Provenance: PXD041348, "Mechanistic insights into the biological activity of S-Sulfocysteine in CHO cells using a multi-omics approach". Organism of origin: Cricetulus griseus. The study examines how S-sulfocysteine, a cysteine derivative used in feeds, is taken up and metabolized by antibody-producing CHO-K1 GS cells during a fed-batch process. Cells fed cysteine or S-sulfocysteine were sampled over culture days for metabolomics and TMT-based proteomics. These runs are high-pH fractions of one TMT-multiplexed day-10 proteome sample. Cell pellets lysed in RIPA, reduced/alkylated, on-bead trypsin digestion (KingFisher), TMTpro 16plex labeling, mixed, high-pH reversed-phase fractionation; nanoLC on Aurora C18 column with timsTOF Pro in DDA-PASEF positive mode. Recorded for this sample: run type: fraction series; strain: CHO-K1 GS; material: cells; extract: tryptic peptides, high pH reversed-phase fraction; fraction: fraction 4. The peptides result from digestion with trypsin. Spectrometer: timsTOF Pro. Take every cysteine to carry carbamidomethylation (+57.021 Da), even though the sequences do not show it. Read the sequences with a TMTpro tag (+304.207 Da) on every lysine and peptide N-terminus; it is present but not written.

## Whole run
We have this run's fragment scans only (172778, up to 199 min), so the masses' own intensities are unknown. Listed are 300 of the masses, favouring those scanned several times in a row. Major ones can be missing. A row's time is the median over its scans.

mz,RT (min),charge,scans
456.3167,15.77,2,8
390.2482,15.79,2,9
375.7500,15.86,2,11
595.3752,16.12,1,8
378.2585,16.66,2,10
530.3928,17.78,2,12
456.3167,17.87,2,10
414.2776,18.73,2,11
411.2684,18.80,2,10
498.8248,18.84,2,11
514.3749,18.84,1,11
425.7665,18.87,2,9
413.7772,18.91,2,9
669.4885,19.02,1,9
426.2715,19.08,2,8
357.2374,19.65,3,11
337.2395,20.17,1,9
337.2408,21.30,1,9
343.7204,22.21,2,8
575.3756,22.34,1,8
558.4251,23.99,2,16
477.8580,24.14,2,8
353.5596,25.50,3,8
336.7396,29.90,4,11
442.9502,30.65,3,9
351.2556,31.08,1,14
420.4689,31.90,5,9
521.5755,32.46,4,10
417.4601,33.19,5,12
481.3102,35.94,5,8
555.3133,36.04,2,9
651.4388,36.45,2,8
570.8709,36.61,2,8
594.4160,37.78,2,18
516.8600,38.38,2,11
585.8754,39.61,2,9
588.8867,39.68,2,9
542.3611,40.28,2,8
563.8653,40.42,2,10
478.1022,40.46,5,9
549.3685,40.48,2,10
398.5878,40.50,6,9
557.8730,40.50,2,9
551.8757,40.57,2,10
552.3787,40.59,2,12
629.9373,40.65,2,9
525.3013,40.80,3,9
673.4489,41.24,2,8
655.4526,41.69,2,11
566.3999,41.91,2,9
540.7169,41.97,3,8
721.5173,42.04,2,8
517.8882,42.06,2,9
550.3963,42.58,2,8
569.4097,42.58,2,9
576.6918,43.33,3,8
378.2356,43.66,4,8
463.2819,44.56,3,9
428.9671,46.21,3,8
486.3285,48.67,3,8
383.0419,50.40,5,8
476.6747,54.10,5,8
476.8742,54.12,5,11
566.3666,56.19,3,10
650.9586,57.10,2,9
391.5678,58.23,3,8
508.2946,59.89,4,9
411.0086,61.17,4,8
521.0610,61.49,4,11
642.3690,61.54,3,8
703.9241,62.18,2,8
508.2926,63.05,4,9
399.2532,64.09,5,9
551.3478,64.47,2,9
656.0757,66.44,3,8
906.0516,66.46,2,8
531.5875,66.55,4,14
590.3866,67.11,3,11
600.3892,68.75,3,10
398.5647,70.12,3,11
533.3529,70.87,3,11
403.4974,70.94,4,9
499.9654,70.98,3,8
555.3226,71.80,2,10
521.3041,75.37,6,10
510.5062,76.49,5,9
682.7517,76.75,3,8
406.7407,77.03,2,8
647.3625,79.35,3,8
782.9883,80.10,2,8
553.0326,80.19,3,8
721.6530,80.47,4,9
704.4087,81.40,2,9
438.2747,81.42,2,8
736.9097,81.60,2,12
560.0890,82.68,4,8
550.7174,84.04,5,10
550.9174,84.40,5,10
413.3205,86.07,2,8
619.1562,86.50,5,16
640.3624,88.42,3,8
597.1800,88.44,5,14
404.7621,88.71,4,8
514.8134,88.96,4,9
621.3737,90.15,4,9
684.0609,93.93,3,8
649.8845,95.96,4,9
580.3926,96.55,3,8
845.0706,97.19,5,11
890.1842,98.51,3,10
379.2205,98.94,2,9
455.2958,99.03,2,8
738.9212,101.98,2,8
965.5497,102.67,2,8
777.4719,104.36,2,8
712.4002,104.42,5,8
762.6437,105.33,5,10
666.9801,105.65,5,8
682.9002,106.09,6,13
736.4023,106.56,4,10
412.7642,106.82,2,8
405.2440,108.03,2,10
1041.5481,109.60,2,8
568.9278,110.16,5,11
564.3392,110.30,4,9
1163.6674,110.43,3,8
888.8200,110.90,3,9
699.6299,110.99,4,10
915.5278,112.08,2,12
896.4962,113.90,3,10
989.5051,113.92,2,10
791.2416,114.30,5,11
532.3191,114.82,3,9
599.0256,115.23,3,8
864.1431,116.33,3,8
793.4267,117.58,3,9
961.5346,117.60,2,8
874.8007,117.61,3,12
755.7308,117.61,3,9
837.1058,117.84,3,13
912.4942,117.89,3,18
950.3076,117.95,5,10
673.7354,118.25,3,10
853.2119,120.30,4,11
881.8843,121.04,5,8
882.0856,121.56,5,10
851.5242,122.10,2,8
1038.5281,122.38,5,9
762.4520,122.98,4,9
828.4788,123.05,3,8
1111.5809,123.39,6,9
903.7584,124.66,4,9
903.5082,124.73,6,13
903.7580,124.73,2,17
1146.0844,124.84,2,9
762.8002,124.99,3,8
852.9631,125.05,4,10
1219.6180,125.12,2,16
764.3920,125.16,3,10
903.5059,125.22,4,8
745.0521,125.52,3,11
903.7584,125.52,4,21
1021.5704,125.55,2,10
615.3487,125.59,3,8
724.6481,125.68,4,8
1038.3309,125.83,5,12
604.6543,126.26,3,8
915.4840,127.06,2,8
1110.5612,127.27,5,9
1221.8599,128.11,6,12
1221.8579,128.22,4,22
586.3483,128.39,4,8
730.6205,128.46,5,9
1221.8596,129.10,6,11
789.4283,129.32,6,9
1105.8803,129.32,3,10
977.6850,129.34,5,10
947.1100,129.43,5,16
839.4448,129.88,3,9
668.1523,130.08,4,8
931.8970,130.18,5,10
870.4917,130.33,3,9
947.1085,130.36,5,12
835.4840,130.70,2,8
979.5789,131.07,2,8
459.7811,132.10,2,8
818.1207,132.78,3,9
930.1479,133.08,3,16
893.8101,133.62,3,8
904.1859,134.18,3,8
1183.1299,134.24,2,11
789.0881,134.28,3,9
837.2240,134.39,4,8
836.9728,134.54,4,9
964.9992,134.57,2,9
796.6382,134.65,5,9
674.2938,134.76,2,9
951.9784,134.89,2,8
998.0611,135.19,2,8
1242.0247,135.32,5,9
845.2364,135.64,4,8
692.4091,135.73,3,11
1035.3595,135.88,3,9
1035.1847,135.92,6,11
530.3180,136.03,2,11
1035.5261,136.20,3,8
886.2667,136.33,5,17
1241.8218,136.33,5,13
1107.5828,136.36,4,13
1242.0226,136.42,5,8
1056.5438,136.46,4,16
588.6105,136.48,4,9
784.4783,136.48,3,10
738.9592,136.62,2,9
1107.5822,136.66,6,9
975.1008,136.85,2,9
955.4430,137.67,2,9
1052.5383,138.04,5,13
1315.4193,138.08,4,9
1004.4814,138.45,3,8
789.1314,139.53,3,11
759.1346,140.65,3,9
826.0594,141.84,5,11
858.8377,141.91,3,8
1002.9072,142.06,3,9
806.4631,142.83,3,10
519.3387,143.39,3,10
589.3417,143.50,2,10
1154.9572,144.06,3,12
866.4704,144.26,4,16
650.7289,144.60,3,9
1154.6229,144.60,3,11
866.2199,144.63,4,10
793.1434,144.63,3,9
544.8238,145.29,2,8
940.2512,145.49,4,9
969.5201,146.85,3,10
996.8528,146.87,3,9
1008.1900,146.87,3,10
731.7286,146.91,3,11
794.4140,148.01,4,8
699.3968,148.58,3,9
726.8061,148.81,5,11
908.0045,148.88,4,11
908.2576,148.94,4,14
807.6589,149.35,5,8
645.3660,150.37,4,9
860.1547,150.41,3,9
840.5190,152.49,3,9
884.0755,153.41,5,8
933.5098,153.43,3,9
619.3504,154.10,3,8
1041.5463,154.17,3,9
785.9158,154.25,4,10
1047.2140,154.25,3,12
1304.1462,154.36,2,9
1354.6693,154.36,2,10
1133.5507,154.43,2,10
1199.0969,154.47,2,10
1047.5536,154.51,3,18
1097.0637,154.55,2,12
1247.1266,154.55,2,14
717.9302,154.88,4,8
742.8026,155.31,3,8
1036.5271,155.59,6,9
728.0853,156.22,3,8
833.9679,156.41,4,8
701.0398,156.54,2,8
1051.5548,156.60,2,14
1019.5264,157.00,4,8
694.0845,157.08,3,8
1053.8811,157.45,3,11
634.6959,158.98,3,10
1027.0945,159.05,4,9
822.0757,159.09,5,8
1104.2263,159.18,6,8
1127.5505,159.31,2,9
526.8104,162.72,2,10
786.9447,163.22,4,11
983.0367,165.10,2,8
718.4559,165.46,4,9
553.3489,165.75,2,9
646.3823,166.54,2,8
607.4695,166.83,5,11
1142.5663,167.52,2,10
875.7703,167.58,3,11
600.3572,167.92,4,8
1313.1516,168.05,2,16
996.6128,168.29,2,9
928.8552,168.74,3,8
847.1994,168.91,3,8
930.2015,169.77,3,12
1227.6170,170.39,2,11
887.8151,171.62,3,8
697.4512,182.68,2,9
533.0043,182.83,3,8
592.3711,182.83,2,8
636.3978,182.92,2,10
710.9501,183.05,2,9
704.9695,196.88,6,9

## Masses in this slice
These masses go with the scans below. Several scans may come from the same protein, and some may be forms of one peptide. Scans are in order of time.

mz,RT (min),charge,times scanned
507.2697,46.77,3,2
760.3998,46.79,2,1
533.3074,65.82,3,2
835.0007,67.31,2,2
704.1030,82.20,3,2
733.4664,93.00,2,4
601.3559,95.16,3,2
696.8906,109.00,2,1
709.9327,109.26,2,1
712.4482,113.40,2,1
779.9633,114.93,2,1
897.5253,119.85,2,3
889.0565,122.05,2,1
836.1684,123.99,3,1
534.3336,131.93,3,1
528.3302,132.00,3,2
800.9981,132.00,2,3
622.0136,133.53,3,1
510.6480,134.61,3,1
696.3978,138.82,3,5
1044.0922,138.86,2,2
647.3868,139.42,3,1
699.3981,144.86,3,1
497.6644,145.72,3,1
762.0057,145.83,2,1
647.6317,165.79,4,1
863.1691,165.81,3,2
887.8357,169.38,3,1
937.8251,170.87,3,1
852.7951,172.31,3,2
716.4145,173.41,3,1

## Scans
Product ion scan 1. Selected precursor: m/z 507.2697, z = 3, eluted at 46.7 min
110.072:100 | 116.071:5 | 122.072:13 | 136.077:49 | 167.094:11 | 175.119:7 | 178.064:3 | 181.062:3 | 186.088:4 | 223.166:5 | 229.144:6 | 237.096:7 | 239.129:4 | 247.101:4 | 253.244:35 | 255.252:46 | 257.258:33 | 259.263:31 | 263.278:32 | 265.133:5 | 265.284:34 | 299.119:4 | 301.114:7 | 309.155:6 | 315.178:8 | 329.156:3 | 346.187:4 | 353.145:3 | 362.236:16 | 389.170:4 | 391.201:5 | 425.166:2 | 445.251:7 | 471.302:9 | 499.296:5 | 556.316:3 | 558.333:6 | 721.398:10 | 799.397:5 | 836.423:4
Possible identities: {"GHGQDYLVGNR": "almost certain"}
Source protein: Glutathione S-transferase (A0A8C2QK40)
What each peak is: 175.119 = y_1 | 346.187 = y_3 | 445.251 = y_4 | 558.333 = y_5 | 721.398 = y_6 | 836.423 = y_7 | 362.236 = b_1 | 499.296 = b_2 | 556.316 = b_3 | 799.397 = b_5 | 329.156 = y_3-NH3 | 391.201 = b_5-H2O++ | 471.302 = a_2 | 186.088 = GQ internal | 301.114 = GQD internal | 110.072 = imm. H | 136.077 = imm. Y

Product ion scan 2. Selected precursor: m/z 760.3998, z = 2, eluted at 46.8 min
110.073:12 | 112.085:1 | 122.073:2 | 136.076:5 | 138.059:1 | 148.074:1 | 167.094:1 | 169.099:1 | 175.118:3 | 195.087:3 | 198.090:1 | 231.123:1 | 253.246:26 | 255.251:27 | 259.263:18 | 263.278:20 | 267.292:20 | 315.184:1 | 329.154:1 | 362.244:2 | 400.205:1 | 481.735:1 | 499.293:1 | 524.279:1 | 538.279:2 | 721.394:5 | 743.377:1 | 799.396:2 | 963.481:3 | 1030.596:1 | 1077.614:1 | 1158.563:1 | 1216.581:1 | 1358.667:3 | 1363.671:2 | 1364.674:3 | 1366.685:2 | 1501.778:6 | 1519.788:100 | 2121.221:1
The same neutral mass as scan 1, at another charge and at about the same time. Shared peaks include scan 1's b_2, b_5, y_1 and y_6.
Possible identities: {"GHGQDYLVGNR": "highly likely"}
Source protein: Glutathione S-transferase (A0A8C2QK40)
What each peak is: 175.118 = y_1 | 721.394 = y_6 | 1158.563 = y_10 | 499.293 = b_2 | 799.396 = b_5 | 400.205 = b_5++ | 481.735 = b_6++ | 538.279 = b_7++ | 329.154 = y_3-NH3 | 1519.788 = p | 110.073 = imm. H | 112.085 = imm. R-NH3 | 136.076 = imm. Y

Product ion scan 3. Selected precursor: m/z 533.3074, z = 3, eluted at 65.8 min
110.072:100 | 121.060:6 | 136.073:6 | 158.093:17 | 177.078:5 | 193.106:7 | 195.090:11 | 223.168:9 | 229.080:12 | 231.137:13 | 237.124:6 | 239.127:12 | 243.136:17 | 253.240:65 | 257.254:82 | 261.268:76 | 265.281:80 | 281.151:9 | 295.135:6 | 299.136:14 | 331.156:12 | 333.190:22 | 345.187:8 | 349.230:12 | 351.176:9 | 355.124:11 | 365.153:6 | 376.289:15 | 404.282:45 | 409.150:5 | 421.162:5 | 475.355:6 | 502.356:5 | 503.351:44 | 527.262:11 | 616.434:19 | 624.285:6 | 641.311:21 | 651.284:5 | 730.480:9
Possible identities: {"VVINNLNGHTGR": "almost certain"}
Source protein: Elongator complex protein 2 (Elp2, A0A8C2LN87)
What each peak is: 333.190 = y_3 | 641.311 = y_6 | 404.282 = b_1 | 503.351 = b_2 | 616.434 = b_3 | 730.480 = b_4 | 158.093 = y_1-NH3 | 624.285 = y_6-NH3 | 376.289 = a_1 | 475.355 = a_2 | 110.072 = imm. H

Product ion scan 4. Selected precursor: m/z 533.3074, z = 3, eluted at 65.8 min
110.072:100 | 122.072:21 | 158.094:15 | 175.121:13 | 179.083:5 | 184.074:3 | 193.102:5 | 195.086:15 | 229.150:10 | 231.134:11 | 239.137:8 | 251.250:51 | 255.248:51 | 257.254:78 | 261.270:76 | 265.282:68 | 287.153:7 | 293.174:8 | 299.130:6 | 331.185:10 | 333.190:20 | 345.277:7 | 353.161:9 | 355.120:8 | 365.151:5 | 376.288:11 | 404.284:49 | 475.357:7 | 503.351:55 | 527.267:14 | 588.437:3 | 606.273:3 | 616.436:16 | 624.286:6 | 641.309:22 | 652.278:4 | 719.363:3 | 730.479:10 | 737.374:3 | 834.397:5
Same precursor as scan 3 and at about the same time. The peaks in common include scan 3's b_1, b_2, b_3, b_4, y_3 and y_6.
Possible identities: {"VVINNLNGHTGR": "almost certain"}
Source protein: Elongator complex protein 2 (Elp2, A0A8C2LN87)
What each peak is: 175.121 = y_1 | 333.190 = y_3 | 527.267 = y_5 | 641.309 = y_6 | 404.284 = b_1 | 503.351 = b_2 | 616.436 = b_3 | 730.479 = b_4 | 158.094 = y_1-NH3 | 624.286 = y_6-NH3 | 737.374 = y_7-NH3 | 376.288 = a_1 | 475.357 = a_2 | 588.437 = a_3 | 195.086 = GH internal | 110.072 = imm. H

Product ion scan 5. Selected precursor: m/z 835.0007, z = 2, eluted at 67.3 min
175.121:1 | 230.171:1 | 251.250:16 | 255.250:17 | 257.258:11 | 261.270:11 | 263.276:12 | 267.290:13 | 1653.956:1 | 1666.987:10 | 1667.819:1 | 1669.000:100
Possible identities: {"KFLQPGSQR": "about even"}
Source protein: Glutathione S-transferase (A0A8C2QK40), if the peptide is right
What each peak is: 175.121 = y_1 | 1669.000 = p

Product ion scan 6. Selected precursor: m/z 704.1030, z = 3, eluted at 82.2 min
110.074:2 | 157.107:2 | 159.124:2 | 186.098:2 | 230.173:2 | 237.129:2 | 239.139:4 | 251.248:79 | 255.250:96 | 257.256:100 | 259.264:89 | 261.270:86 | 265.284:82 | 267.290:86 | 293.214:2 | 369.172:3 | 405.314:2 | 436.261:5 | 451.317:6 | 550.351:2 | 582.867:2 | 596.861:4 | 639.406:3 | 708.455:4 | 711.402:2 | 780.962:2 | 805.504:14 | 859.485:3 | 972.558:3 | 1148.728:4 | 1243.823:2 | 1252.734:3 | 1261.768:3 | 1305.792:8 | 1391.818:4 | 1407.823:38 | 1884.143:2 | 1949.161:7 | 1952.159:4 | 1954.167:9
Possible identities: {"EKPQTLPSAVK": "highly likely"}
Source protein: Nuclear inhibitor of protein phosphatase 1 (Ppp1r8, G3H203)
What each peak is: 451.317 = y_1 | 708.455 = y_4 | 805.504 = y_5 | 596.861 = b_5++ | 1305.792 = b_6 | 780.962 = b_9++

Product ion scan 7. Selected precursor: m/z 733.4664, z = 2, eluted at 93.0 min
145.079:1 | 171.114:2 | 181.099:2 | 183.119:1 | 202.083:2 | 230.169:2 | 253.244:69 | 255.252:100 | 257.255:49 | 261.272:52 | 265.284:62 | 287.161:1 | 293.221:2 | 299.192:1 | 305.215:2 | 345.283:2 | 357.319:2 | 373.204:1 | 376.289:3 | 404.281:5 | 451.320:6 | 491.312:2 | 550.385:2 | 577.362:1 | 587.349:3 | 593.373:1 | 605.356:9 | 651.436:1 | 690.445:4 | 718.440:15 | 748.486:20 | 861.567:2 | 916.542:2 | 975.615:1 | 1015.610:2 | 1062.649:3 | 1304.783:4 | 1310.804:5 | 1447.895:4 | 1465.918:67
Possible identities: {"VSNLPTVK": "almost certain"}
Source protein: Glutathione S-transferase (A0A8C2QK40)
What each peak is: 451.320 = y_1 | 550.385 = y_2 | 651.436 = y_3 | 748.486 = y_4 | 861.567 = y_5 | 975.615 = y_6 | 1062.649 = y_7 | 404.281 = b_1 | 491.312 = b_2 | 605.356 = b_3 | 718.440 = b_4 | 916.542 = b_6 | 1015.610 = b_7 | 587.349 = b_3-H2O | 376.289 = a_1 | 577.362 = a_3 | 690.445 = a_4 | 1465.918 = p | 305.215 = cleaved tag

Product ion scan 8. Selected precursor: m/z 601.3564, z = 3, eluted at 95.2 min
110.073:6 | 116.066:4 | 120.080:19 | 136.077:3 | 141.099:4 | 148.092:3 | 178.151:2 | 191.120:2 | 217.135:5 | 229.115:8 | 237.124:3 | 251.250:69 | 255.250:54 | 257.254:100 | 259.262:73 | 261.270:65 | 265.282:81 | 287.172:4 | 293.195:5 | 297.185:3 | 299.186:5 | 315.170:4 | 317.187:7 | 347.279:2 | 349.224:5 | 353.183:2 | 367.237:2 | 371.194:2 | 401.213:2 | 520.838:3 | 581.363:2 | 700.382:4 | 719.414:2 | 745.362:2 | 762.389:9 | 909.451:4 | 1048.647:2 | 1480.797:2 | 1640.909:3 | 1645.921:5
Possible identities: {"VGKFPFAANSR": "about even"}
Source protein: Dihydrolipoyl dehydrogenase, mitochondrial (DLD, Q8CIZ7), if the peptide is right
What each peak is: 762.389 = y_7 | 909.451 = y_8 | 520.838 = b_4++ | 745.362 = y_7-NH3 | 120.080 = imm. F

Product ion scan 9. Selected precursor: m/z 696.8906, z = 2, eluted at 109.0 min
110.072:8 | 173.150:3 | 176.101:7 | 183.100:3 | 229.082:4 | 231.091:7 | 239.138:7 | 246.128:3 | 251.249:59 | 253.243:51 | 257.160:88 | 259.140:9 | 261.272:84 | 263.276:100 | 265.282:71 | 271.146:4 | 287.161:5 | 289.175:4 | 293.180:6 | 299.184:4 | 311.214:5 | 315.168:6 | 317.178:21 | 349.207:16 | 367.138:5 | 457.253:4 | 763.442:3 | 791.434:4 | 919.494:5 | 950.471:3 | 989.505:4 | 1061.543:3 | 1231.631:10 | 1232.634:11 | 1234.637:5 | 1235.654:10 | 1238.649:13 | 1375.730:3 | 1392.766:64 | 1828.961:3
Possible identities: {"VNCLQWIR": "highly likely"}
Source protein: Elongator complex protein 2 (Elp2, A0A8C2LN87)
What each peak is: 989.505 = y_7 | 791.434 = b_4 | 919.494 = b_5 | 457.253 = y_3-NH3 | 763.442 = a_4 | 1392.766 = p

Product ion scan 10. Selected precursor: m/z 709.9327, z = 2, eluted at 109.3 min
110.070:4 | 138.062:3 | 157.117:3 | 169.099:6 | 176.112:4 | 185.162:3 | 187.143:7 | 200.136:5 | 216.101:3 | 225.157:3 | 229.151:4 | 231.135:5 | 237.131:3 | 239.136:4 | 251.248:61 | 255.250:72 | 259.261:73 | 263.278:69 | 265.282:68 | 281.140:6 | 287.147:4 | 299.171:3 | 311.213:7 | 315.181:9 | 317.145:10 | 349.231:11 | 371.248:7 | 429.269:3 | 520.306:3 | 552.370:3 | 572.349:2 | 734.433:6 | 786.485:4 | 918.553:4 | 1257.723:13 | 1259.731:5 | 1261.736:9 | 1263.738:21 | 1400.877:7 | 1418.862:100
Possible identities: {"TNITLANVIR": "highly likely"}
Source protein: Wiskott-Aldrich syndrome protein family member (Wasf2, A0A8C2QMD2)
What each peak is: 572.349 = y_5 | 786.485 = y_7 | 520.306 = b_2 | 734.433 = b_4 | 918.553 = b_6 | 1418.862 = p

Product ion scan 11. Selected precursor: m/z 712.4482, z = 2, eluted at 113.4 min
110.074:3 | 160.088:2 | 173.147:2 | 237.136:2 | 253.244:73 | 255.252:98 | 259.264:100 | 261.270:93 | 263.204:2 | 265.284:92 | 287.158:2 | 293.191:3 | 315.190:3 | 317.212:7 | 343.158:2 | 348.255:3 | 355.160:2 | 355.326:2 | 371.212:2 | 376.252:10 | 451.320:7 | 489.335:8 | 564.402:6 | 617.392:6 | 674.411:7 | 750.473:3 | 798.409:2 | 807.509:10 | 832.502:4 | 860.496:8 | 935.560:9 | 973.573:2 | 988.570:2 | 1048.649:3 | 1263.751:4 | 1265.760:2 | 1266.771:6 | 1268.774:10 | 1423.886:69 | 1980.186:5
Possible identities: {"AIQGWLK": "highly likely"}
Source protein: Triokinase/FMN cyclase (Tkfc, G3II70)
What each peak is: 451.320 = y_1 | 564.402 = y_2 | 750.473 = y_3 | 807.509 = y_4 | 935.560 = y_5 | 1048.649 = y_6 | 376.252 = b_1 | 489.335 = b_2 | 617.392 = b_3 | 674.411 = b_4 | 860.496 = b_5 | 973.573 = b_6 | 348.255 = a_1 | 832.502 = a_5 | 1423.886 = p

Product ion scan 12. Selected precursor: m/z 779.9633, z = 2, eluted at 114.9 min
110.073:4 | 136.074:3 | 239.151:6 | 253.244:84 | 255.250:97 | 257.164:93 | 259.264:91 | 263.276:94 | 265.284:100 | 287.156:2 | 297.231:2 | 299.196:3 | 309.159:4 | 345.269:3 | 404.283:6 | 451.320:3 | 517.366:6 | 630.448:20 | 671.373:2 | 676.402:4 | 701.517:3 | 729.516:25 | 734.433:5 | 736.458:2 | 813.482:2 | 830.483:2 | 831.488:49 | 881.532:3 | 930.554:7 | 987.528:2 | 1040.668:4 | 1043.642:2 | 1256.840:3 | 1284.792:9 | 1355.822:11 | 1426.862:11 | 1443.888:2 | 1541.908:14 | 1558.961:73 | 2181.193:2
Possible identities: {"VGKFPFAAN": "more likely than not"}
Source protein: Dihydrolipoyl dehydrogenase, mitochondrial (DLD, Q8CIZ7), if the peptide is right
What each peak is: 404.283 = b_1 | 1040.668 = b_4 | 1284.792 = b_6 | 1355.822 = b_7 | 1426.862 = b_8

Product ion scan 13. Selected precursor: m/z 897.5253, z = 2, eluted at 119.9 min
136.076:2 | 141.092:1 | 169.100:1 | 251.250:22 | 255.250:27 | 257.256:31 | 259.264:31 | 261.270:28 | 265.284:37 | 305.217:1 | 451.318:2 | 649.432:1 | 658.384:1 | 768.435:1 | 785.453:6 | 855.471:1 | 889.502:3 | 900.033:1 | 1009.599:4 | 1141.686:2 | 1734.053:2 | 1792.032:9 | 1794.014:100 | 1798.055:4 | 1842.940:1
Possible identities: {"AFYVPAQYVK": "about even"}
Source protein: Rho GTPase-activating protein 12 (Arhgap12, A0A8C2N8A2), if the peptide is right
What each peak is: 451.318 = y_1 | 1009.599 = y_6 | 785.453 = b_4 | 658.384 = a_3 | 136.076 = imm. Y | 305.217 = cleaved tag

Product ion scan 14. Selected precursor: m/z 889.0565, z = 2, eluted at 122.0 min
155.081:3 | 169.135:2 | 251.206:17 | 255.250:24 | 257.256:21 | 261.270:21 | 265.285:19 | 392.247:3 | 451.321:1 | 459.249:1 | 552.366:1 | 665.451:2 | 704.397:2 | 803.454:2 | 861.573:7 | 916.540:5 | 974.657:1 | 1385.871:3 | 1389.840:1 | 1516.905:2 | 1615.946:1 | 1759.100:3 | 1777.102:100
Possible identities: {"SPGASVLPVLTK": "highly likely"}
Source protein: Triokinase/FMN cyclase (Tkfc, G3II70)
What each peak is: 451.321 = y_1 | 552.366 = y_2 | 665.451 = y_3 | 861.573 = y_5 | 974.657 = y_6 | 1385.871 = y_11 | 392.247 = b_1 | 704.397 = b_5 | 803.454 = b_6 | 916.540 = b_7 | 1777.102 = p

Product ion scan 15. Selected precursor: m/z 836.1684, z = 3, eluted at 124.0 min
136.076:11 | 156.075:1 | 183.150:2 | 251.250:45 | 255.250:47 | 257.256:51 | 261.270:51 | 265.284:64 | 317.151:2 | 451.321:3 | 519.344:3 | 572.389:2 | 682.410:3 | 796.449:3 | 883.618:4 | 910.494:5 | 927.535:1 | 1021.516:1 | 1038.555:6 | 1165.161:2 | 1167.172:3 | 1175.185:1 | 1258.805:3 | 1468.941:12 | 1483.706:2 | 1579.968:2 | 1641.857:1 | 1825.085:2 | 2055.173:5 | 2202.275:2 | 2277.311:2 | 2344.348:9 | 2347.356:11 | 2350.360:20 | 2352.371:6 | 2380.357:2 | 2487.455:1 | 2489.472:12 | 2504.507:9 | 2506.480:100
Possible identities: {"TLYNNQPIDFLKK": "highly likely"}
Source protein: Bleomycin hydrolase (A0A8C2LWQ4)
What each peak is: 451.321 = y_1 | 883.618 = y_2 | 572.389 = y_4++ | 1258.805 = y_5 | 1468.941 = y_7 | 1825.085 = y_10 | 519.344 = b_2 | 682.410 = b_3 | 796.449 = b_4 | 910.494 = b_5 | 1038.555 = b_6 | 1579.968 = y_8-NH3 | 1021.516 = b_6-NH3 | 2506.480 = p | 136.076 = imm. Y

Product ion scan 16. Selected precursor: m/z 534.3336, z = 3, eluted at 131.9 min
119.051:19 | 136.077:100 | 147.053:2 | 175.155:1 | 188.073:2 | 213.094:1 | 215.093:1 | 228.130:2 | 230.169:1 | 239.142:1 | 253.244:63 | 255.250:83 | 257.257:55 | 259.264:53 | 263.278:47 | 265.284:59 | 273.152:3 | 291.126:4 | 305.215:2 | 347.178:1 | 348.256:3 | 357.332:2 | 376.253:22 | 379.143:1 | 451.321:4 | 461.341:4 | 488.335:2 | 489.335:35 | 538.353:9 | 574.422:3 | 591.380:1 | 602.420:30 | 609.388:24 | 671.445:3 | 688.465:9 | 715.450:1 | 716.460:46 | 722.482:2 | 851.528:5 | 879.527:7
Possible identities: {"AILNYIASK": "almost certain"}
Source protein: Glutathione S-transferase (A0A8C2QK40)
What each peak is: 451.321 = y_1 | 538.353 = y_2 | 609.388 = y_3 | 722.482 = y_4 | 376.253 = b_1 | 489.335 = b_2 | 602.420 = b_3 | 716.460 = b_4 | 879.527 = b_5 | 591.380 = y_3-H2O | 348.256 = a_1 | 461.341 = a_2 | 574.422 = a_3 | 688.465 = a_4 | 851.528 = a_5 | 136.077 = imm. Y | 305.215 = cleaved tag

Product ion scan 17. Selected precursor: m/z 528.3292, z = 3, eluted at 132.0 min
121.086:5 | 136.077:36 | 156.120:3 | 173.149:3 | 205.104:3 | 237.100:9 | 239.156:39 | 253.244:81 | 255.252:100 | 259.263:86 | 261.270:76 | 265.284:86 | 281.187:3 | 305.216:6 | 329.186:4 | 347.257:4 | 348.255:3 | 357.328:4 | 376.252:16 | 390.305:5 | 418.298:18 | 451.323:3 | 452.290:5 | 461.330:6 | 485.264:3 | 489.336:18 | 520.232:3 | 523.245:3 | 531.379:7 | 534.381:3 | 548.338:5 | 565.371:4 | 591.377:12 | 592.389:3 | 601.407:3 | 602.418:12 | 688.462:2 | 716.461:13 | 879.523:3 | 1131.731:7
Relative to scan 16, this peptide measures about 18.01 Da lighter. Recurring here: that scan's b_1, b_2, b_3, b_4, b_5 and y_1. Moved by the same mass: that scan's y_3 to 591.377.
Possible identities: {"AILNYIAS(-h2o)K": "more likely than not"}
Source protein: Glutathione S-transferase (A0A8C2QK40), if the peptide is right
What each peak is: 451.323 = y_1 | 591.377 = y_3 | 376.252 = b_1 | 489.336 = b_2 | 602.418 = b_3 | 716.461 = b_4 | 879.523 = b_5 | 348.255 = a_1 | 688.462 = a_4 | 136.077 = imm. Y | 305.216 = cleaved tag

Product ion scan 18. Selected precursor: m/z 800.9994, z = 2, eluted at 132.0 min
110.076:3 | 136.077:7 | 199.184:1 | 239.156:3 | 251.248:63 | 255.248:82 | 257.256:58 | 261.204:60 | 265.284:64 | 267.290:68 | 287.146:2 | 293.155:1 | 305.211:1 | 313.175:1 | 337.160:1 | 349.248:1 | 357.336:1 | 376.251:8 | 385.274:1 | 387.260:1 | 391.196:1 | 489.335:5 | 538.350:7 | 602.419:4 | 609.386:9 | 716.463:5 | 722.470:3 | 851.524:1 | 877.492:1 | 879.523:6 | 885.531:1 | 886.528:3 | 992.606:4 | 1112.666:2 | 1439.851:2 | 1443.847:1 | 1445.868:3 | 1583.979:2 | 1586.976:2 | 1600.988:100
Same neutral mass as scan 16, at another charge and at about the same time. The peaks in common include scan 16's b_1, b_2, b_3, b_4, b_5, y_2, y_3 and y_4.
Possible identities: {"AILNYIASK": "highly likely"}
Source protein: Glutathione S-transferase (A0A8C2QK40)
What each peak is: 538.350 = y_2 | 609.386 = y_3 | 722.470 = y_4 | 885.531 = y_5 | 1112.666 = y_7 | 376.251 = b_1 | 489.335 = b_2 | 602.419 = b_3 | 716.463 = b_4 | 879.523 = b_5 | 992.606 = b_6 | 851.524 = a_5 | 1600.988 = p | 136.077 = imm. Y | 305.211 = cleaved tag

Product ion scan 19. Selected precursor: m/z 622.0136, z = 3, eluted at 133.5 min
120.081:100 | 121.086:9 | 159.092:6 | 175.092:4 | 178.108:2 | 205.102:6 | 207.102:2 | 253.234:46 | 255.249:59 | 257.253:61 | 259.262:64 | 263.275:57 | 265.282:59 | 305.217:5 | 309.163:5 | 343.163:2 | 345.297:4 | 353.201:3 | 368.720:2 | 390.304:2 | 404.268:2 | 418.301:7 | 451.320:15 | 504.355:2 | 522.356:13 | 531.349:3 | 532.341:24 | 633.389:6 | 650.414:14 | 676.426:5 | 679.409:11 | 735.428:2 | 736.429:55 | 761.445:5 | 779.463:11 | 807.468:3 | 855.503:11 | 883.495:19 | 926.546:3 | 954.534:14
Possible identities: {"LNFGFAMEQAK": "almost certain"}
Source protein: Triokinase/FMN cyclase (Tkfc, G3II70)
What each peak is: 451.320 = y_1 | 522.356 = y_2 | 650.414 = y_3 | 779.463 = y_4 | 418.301 = b_1 | 532.341 = b_2 | 679.409 = b_3 | 736.429 = b_4 | 883.495 = b_5 | 954.534 = b_6 | 633.389 = y_3-NH3 | 761.445 = y_4-H2O | 390.304 = a_1 | 855.503 = a_5 | 926.546 = a_6 | 120.081 = imm. F | 121.086 = imm. F iso1

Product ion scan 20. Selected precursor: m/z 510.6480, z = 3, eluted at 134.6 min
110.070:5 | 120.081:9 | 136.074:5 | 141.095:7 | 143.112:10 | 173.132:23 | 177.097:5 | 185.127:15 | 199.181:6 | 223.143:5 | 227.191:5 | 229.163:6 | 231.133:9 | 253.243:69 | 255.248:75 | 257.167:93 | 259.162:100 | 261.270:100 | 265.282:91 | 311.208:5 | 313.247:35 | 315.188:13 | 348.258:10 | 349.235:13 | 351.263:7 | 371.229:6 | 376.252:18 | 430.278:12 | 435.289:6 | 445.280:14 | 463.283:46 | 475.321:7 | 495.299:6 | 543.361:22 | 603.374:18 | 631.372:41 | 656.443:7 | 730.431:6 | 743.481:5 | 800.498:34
Possible identities: {"ASPAVGSILAAIR": "almost certain"}
Source protein: Triokinase/FMN cyclase (Tkfc, G3II70)
What each peak is: 430.278 = y_4 | 543.361 = y_5 | 656.443 = y_6 | 743.481 = y_7 | 800.498 = y_8 | 376.252 = b_1 | 463.283 = b_2 | 631.372 = b_4 | 730.431 = b_5 | 445.280 = b_2-H2O | 348.258 = a_1 | 435.289 = a_2 | 603.374 = a_4 | 371.229 = GSIL internal

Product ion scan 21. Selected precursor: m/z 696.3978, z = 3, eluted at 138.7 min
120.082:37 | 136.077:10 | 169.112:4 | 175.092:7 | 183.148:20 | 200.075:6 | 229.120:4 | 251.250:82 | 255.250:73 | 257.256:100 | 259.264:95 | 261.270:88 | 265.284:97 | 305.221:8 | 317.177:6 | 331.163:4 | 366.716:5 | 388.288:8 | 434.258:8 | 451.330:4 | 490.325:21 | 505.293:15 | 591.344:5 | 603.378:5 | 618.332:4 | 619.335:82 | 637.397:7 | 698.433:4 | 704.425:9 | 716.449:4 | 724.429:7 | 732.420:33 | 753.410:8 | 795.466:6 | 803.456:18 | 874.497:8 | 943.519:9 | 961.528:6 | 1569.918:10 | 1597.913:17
Possible identities: {"EANLAASFGKPINF": "almost certain"}
Source protein: Dihydrolipoyl dehydrogenase, mitochondrial (DLD, Q8CIZ7)
What each peak is: 434.258 = b_1 | 505.293 = b_2 | 619.335 = b_3 | 732.420 = b_4 | 803.456 = b_5 | 874.497 = b_6 | 961.528 = b_7 | 1597.913 = b_10 | 943.519 = b_7-H2O | 591.344 = a_3 | 704.425 = a_4 | 1569.918 = a_10 | 637.397 = FGK internal | 724.429 = SFGK internal | 120.082 = imm. F

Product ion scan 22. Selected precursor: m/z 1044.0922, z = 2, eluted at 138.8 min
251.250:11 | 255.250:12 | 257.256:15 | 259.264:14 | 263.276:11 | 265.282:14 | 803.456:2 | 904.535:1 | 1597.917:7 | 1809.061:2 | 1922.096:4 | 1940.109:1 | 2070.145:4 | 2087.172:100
Possible identities: {"EANLAASFGKPINF": "highly likely"}
Source protein: Dihydrolipoyl dehydrogenase, mitochondrial (DLD, Q8CIZ7)
What each peak is: 803.456 = b_5 | 1597.917 = b_10 | 904.535 = b_12++ | 1922.096 = b_13 | 2087.172 = p

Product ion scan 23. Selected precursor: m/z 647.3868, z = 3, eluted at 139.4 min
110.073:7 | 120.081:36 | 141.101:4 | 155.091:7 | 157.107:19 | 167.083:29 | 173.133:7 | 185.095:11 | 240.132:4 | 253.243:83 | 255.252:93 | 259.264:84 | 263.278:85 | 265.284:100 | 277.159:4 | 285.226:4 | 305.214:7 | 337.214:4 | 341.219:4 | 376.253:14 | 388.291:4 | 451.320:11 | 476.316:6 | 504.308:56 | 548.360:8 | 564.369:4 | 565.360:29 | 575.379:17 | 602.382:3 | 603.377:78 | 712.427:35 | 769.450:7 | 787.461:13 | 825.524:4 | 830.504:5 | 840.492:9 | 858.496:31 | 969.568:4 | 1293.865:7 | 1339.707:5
Possible identities: {"AQVPSALGSLFNK": "almost certain"}
Source protein: Armadillo repeat-containing X-linked protein 3 (Armcx3, G3ID11)
What each peak is: 451.320 = y_1 | 565.360 = y_2 | 712.427 = y_3 | 825.524 = y_4 | 969.568 = y_6 | 376.253 = b_1 | 504.308 = b_2 | 603.377 = b_3 | 787.461 = b_5 | 858.496 = b_6 | 769.450 = b_5-H2O | 840.492 = b_6-H2O | 476.316 = a_2 | 575.379 = a_3 | 830.504 = a_6 | 120.081 = imm. F | 305.214 = cleaved tag

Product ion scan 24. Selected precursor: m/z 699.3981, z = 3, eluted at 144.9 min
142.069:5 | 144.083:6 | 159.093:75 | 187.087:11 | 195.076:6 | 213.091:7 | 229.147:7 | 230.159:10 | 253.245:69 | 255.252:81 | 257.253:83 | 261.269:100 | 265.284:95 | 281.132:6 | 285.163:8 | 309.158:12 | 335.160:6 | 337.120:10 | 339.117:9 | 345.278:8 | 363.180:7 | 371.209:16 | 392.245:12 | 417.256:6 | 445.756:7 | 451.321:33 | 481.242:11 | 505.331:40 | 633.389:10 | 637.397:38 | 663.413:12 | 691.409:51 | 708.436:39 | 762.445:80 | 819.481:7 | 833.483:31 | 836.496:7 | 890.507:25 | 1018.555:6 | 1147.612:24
Possible identities: {"SLWAAGQELQAWK": "almost certain"}
Source protein: Triokinase/FMN cyclase (Tkfc, G3II70)
What each peak is: 451.321 = y_1 | 637.397 = y_2 | 708.436 = y_3 | 836.496 = y_4 | 392.245 = b_1 | 505.331 = b_2 | 691.409 = b_3 | 762.445 = b_4 | 833.483 = b_5 | 890.507 = b_6 | 1018.555 = b_7 | 1147.612 = b_8 | 663.413 = a_3 | 371.209 = LWA internal | 159.093 = imm. W

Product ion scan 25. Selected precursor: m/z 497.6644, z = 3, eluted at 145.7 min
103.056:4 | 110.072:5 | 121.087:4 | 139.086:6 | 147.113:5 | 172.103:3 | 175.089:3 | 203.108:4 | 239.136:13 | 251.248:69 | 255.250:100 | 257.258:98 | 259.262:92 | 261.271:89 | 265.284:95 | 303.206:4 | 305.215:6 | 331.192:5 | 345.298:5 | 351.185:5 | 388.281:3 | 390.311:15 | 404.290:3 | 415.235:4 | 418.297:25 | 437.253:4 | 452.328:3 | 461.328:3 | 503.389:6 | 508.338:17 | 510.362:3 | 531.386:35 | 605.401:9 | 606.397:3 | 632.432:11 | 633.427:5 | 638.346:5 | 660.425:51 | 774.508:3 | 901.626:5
Possible identities: {"LLELLPGK": "highly likely"}
Source protein: Cleavage and polyadenylation specificity factor subunit 7 (Cpsf7, A0A8C2QM20)
What each peak is: 508.338 = y_2 | 605.401 = y_3 | 303.206 = y_3++ | 418.297 = b_1 | 531.386 = b_2 | 660.425 = b_3 | 390.311 = a_1 | 503.389 = a_2 | 632.432 = a_3 | 305.215 = cleaved tag

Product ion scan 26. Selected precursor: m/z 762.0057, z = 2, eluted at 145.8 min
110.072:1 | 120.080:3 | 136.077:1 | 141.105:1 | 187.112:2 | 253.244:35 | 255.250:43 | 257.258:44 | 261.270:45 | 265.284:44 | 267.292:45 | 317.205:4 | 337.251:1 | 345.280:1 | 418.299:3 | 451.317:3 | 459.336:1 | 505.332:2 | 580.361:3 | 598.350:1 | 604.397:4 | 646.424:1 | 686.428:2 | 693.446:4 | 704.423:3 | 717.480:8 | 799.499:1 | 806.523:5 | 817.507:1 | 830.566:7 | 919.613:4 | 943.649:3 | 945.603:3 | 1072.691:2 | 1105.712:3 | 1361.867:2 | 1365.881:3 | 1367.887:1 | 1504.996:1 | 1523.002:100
Possible identities: {"LSVLLLEK": "highly likely"}
Source protein: Triokinase/FMN cyclase (Tkfc, G3II70)
What each peak is: 451.317 = y_1 | 580.361 = y_2 | 693.446 = y_3 | 806.523 = y_4 | 919.613 = y_5 | 1105.712 = y_7 | 418.299 = b_1 | 505.332 = b_2 | 604.397 = b_3 | 717.480 = b_4 | 830.566 = b_5 | 943.649 = b_6 | 1072.691 = b_7 | 1523.002 = p

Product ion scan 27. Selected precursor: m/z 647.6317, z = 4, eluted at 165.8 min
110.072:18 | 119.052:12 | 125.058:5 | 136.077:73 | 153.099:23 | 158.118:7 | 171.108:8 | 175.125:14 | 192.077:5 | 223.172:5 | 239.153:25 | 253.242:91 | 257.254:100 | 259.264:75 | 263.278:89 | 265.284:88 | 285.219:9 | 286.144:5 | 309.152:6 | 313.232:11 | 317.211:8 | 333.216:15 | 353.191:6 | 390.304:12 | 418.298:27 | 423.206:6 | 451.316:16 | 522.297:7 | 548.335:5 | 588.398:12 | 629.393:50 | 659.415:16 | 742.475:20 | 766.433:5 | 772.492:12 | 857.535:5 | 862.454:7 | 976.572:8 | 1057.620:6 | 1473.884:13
Possible identities: {"IPNIYAIGDVVAGPMLAHK": "highly likely"}
Source protein: Dihydrolipoyl dehydrogenase, mitochondrial (DLD, Q8CIZ7)
What each peak is: 451.316 = y_1 | 659.415 = y_3 | 772.492 = y_4 | 1057.620 = y_7 | 418.298 = b_1 | 629.393 = b_3 | 742.475 = b_4 | 976.572 = b_6 | 390.304 = a_1 | 110.072 = imm. H | 136.077 = imm. Y

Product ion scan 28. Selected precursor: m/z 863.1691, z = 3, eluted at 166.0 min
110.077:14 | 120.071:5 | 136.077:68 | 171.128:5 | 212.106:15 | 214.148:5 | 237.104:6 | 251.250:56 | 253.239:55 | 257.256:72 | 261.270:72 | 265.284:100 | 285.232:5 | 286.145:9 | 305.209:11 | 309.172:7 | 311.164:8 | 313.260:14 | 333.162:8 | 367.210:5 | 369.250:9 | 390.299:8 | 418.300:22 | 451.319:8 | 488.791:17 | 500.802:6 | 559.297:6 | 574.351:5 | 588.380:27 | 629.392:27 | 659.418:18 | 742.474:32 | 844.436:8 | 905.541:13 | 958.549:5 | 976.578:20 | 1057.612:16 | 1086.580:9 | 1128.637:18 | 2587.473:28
The same neutral mass as scan 27, in a different charge state and at about the same time. Recurring here: that scan's b_1, b_3, b_4, b_6, y_1, y_3 and y_7.
Possible identities: {"IPNIYAIGDVVAGPMLAHK": "almost certain"}
Source protein: Dihydrolipoyl dehydrogenase, mitochondrial (DLD, Q8CIZ7)
What each peak is: 451.319 = y_1 | 588.380 = y_2 | 659.418 = y_3 | 500.802 = y_6++ | 1057.612 = y_7 | 1128.637 = y_8 | 418.300 = b_1 | 629.392 = b_3 | 742.474 = b_4 | 905.541 = b_5 | 976.578 = b_6 | 390.299 = a_1 | 136.077 = imm. Y

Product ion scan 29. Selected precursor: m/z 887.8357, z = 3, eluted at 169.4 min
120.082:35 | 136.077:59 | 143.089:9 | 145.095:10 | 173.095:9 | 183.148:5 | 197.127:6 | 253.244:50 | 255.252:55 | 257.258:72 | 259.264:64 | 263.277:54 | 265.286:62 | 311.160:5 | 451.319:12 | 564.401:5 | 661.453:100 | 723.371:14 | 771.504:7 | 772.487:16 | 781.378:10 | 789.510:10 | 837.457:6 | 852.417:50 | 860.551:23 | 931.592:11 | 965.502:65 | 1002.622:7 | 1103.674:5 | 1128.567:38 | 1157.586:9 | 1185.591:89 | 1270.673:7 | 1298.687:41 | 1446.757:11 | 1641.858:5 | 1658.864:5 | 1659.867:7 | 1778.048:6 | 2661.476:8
Possible identities: {"MGGSSGALYGLFLTAAAQPLK": "almost certain"}
Source protein: Triokinase/FMN cyclase (Tkfc, G3II70)
What each peak is: 451.319 = y_1 | 564.401 = y_2 | 661.453 = y_3 | 789.510 = y_4 | 860.551 = y_5 | 931.592 = y_6 | 1002.622 = y_7 | 1103.674 = y_8 | 781.378 = b_6 | 852.417 = b_7 | 965.502 = b_8 | 1128.567 = b_9 | 1185.591 = b_10 | 1298.687 = b_11 | 1659.867 = b_14 | 771.504 = y_4-H2O | 772.487 = y_4-NH3 | 1641.858 = b_14-H2O | 1157.586 = a_10 | 1270.673 = a_11 | 2661.476 = p | 120.082 = imm. F | 136.077 = imm. Y

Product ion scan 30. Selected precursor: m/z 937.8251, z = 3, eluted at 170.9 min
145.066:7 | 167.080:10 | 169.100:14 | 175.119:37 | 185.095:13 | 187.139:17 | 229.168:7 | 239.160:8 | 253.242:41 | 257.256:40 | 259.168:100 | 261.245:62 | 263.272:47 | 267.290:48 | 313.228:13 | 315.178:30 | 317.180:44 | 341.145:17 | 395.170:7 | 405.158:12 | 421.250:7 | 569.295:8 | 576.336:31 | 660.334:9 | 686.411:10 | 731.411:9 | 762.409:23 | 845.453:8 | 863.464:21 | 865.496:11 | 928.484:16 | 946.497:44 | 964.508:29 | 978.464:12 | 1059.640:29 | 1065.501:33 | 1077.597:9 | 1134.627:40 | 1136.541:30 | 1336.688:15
Possible identities: {"GVDWTTIGSDLLLASCSQDSLIR": "almost certain"}
Source protein: Elongator complex protein 2 (Elp2, A0A8C2LN87)
What each peak is: 175.119 = y_1 | 731.411 = y_6 | 978.464 = y_8 | 1065.501 = y_9 | 1136.541 = y_10 | 576.336 = b_3 | 762.409 = b_4 | 863.464 = b_5 | 964.508 = b_6 | 1077.597 = b_7 | 1134.627 = b_8 | 1336.688 = b_10 | 845.453 = b_5-H2O | 946.497 = b_6-H2O

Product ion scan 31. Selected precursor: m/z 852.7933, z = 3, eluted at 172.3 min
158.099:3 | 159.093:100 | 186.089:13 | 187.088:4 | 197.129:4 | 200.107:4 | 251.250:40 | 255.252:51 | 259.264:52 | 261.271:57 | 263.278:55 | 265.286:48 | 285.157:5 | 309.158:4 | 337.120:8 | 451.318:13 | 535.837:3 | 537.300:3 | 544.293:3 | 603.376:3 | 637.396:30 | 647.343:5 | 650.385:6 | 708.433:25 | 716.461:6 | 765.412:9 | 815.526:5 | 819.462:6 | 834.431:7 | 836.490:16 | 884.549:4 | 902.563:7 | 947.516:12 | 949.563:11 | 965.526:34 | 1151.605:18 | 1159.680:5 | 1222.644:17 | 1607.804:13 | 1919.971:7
Compared with scan 24, the neutral mass is about 460.19 Da heavier. Recurring here: that scan's y_1, y_2, y_3 and y_4. Shifted by that mass: scan 24's b_2 to 965.526 (b_6 here), b_3 to 1151.605 (b_7 here), b_4 to 1222.644 (b_8 here), b_8 to 1607.804 (b_12 here).
Possible identities: {"TMLDSLWAAGQELQAWK": "almost certain"}
Source protein: Triokinase/FMN cyclase (Tkfc, G3II70)
What each peak is: 451.318 = y_1 | 637.396 = y_2 | 708.433 = y_3 | 836.490 = y_4 | 537.300 = b_2 | 650.385 = b_3 | 765.412 = b_4 | 965.526 = b_6 | 1151.605 = b_7 | 1222.644 = b_8 | 1607.804 = b_12 | 1919.971 = b_15 | 819.462 = y_4-NH3 | 834.431 = b_5-H2O | 947.516 = b_6-H2O | 159.093 = imm. W

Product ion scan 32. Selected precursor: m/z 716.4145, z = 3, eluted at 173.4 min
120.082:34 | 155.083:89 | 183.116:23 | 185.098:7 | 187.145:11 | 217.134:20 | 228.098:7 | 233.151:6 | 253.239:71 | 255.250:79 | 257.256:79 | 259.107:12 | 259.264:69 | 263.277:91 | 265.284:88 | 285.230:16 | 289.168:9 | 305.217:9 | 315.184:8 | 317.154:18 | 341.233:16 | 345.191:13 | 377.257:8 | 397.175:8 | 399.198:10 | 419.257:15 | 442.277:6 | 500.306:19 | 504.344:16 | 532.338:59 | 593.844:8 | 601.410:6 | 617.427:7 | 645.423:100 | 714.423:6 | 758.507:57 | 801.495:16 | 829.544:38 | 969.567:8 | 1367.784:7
Possible identities: {"NILIATGSEVTPFPGITI": "highly likely"}
Source protein: Dihydrolipoyl dehydrogenase, mitochondrial (DLD, Q8CIZ7)
What each peak is: 233.151 = y_2 | 500.306 = y_5 | 419.257 = b_1 | 532.338 = b_2 | 645.423 = b_3 | 758.507 = b_4 | 829.544 = b_5 | 504.344 = a_2 | 617.427 = a_3 | 399.198 = PFPG internal | 120.082 = imm. F

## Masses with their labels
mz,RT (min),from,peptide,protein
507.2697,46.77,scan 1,GHGQDYLVGNR,Glutathione S-transferase (A0A8C2QK40)
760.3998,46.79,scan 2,GHGQDYLVGNR,Glutathione S-transferase (A0A8C2QK40)
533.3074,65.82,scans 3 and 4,VVINNLNGHTGR,Elp2
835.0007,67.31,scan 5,KFLQPGSQR (uncertain),"Glutathione S-transferase (A0A8C2QK40), if the peptide is right"
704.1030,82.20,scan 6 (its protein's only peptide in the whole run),EKPQTLPSAVK,Ppp1r8 (rests on one peptide)
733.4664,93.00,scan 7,VSNLPTVK,Glutathione S-transferase (A0A8C2QK40)
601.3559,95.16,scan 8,VGKFPFAANSR (uncertain),"DLD, if the peptide is right"
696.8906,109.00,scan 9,VNCLQWIR,Elp2
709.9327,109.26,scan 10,TNITLANVIR,Wasf2
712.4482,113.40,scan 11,AIQGWLK,Tkfc
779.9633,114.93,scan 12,VGKFPFAAN (uncertain),"DLD, if the peptide is right"
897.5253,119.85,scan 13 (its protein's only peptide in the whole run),AFYVPAQYVK (uncertain),"Arhgap12, if the peptide is right (rests on one peptide)"
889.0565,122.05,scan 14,SPGASVLPVLTK,Tkfc
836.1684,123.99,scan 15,TLYNNQPIDFLKK,Bleomycin hydrolase (A0A8C2LWQ4)
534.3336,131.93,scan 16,AILNYIASK,Glutathione S-transferase (A0A8C2QK40)
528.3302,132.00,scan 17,AILNYIAS(-h2o)K (uncertain),"Glutathione S-transferase (A0A8C2QK40), if the peptide is right"
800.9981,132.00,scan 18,AILNYIASK,Glutathione S-transferase (A0A8C2QK40)
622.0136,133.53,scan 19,LNFGFAMEQAK,Tkfc
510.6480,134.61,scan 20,ASPAVGSILAAIR,Tkfc
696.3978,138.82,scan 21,EANLAASFGKPINF,DLD
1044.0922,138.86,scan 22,EANLAASFGKPINF,DLD
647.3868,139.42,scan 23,AQVPSALGSLFNK,Armcx3
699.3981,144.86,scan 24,SLWAAGQELQAWK,Tkfc
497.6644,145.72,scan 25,LLELLPGK,Cpsf7
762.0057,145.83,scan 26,LSVLLLEK,Tkfc
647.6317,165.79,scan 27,IPNIYAIGDVVAGPMLAHK,DLD
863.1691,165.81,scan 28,IPNIYAIGDVVAGPMLAHK,DLD
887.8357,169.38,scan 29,MGGSSGALYGLFLTAAAQPLK,Tkfc
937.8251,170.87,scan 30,GVDWTTIGSDLLLASCSQDSLIR,Elp2
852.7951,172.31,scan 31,TMLDSLWAAGQELQAWK,Tkfc
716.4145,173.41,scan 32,NILIATGSEVTPFPGITI,DLD

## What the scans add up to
- Scans 1, 2, 7, 16 and 18: 3 peptides of Glutathione S-transferase (A0A8C2QK40). These scans cover residues 70-78, 142-152 and 188-195 of its 221 residues. Scans 5 and 17 may belong here too.
- Scans 3, 4, 9 and 30: 3 peptides of Elongator complex protein 2 (Elp2, A0A8C2LN87). These scans cover residues 49-68 and 212-234 of its 833 residues.
- Scans 11, 14, 19, 20, 24, 26, 29 and 31: 8 peptides of Triokinase/FMN cyclase (Tkfc, G3II70). These scans cover residues 82-94, 116-126, 414-420, 435-463 and 494-522 of its 578 residues.
- Scans 21, 22, 27, 28 and 32: 3 peptides of Dihydrolipoyl dehydrogenase, mitochondrial (DLD, Q8CIZ7). These scans cover residues 178-195, 347-365 and 496-509 of its 509 residues. Scans 8 and 12 may belong here too.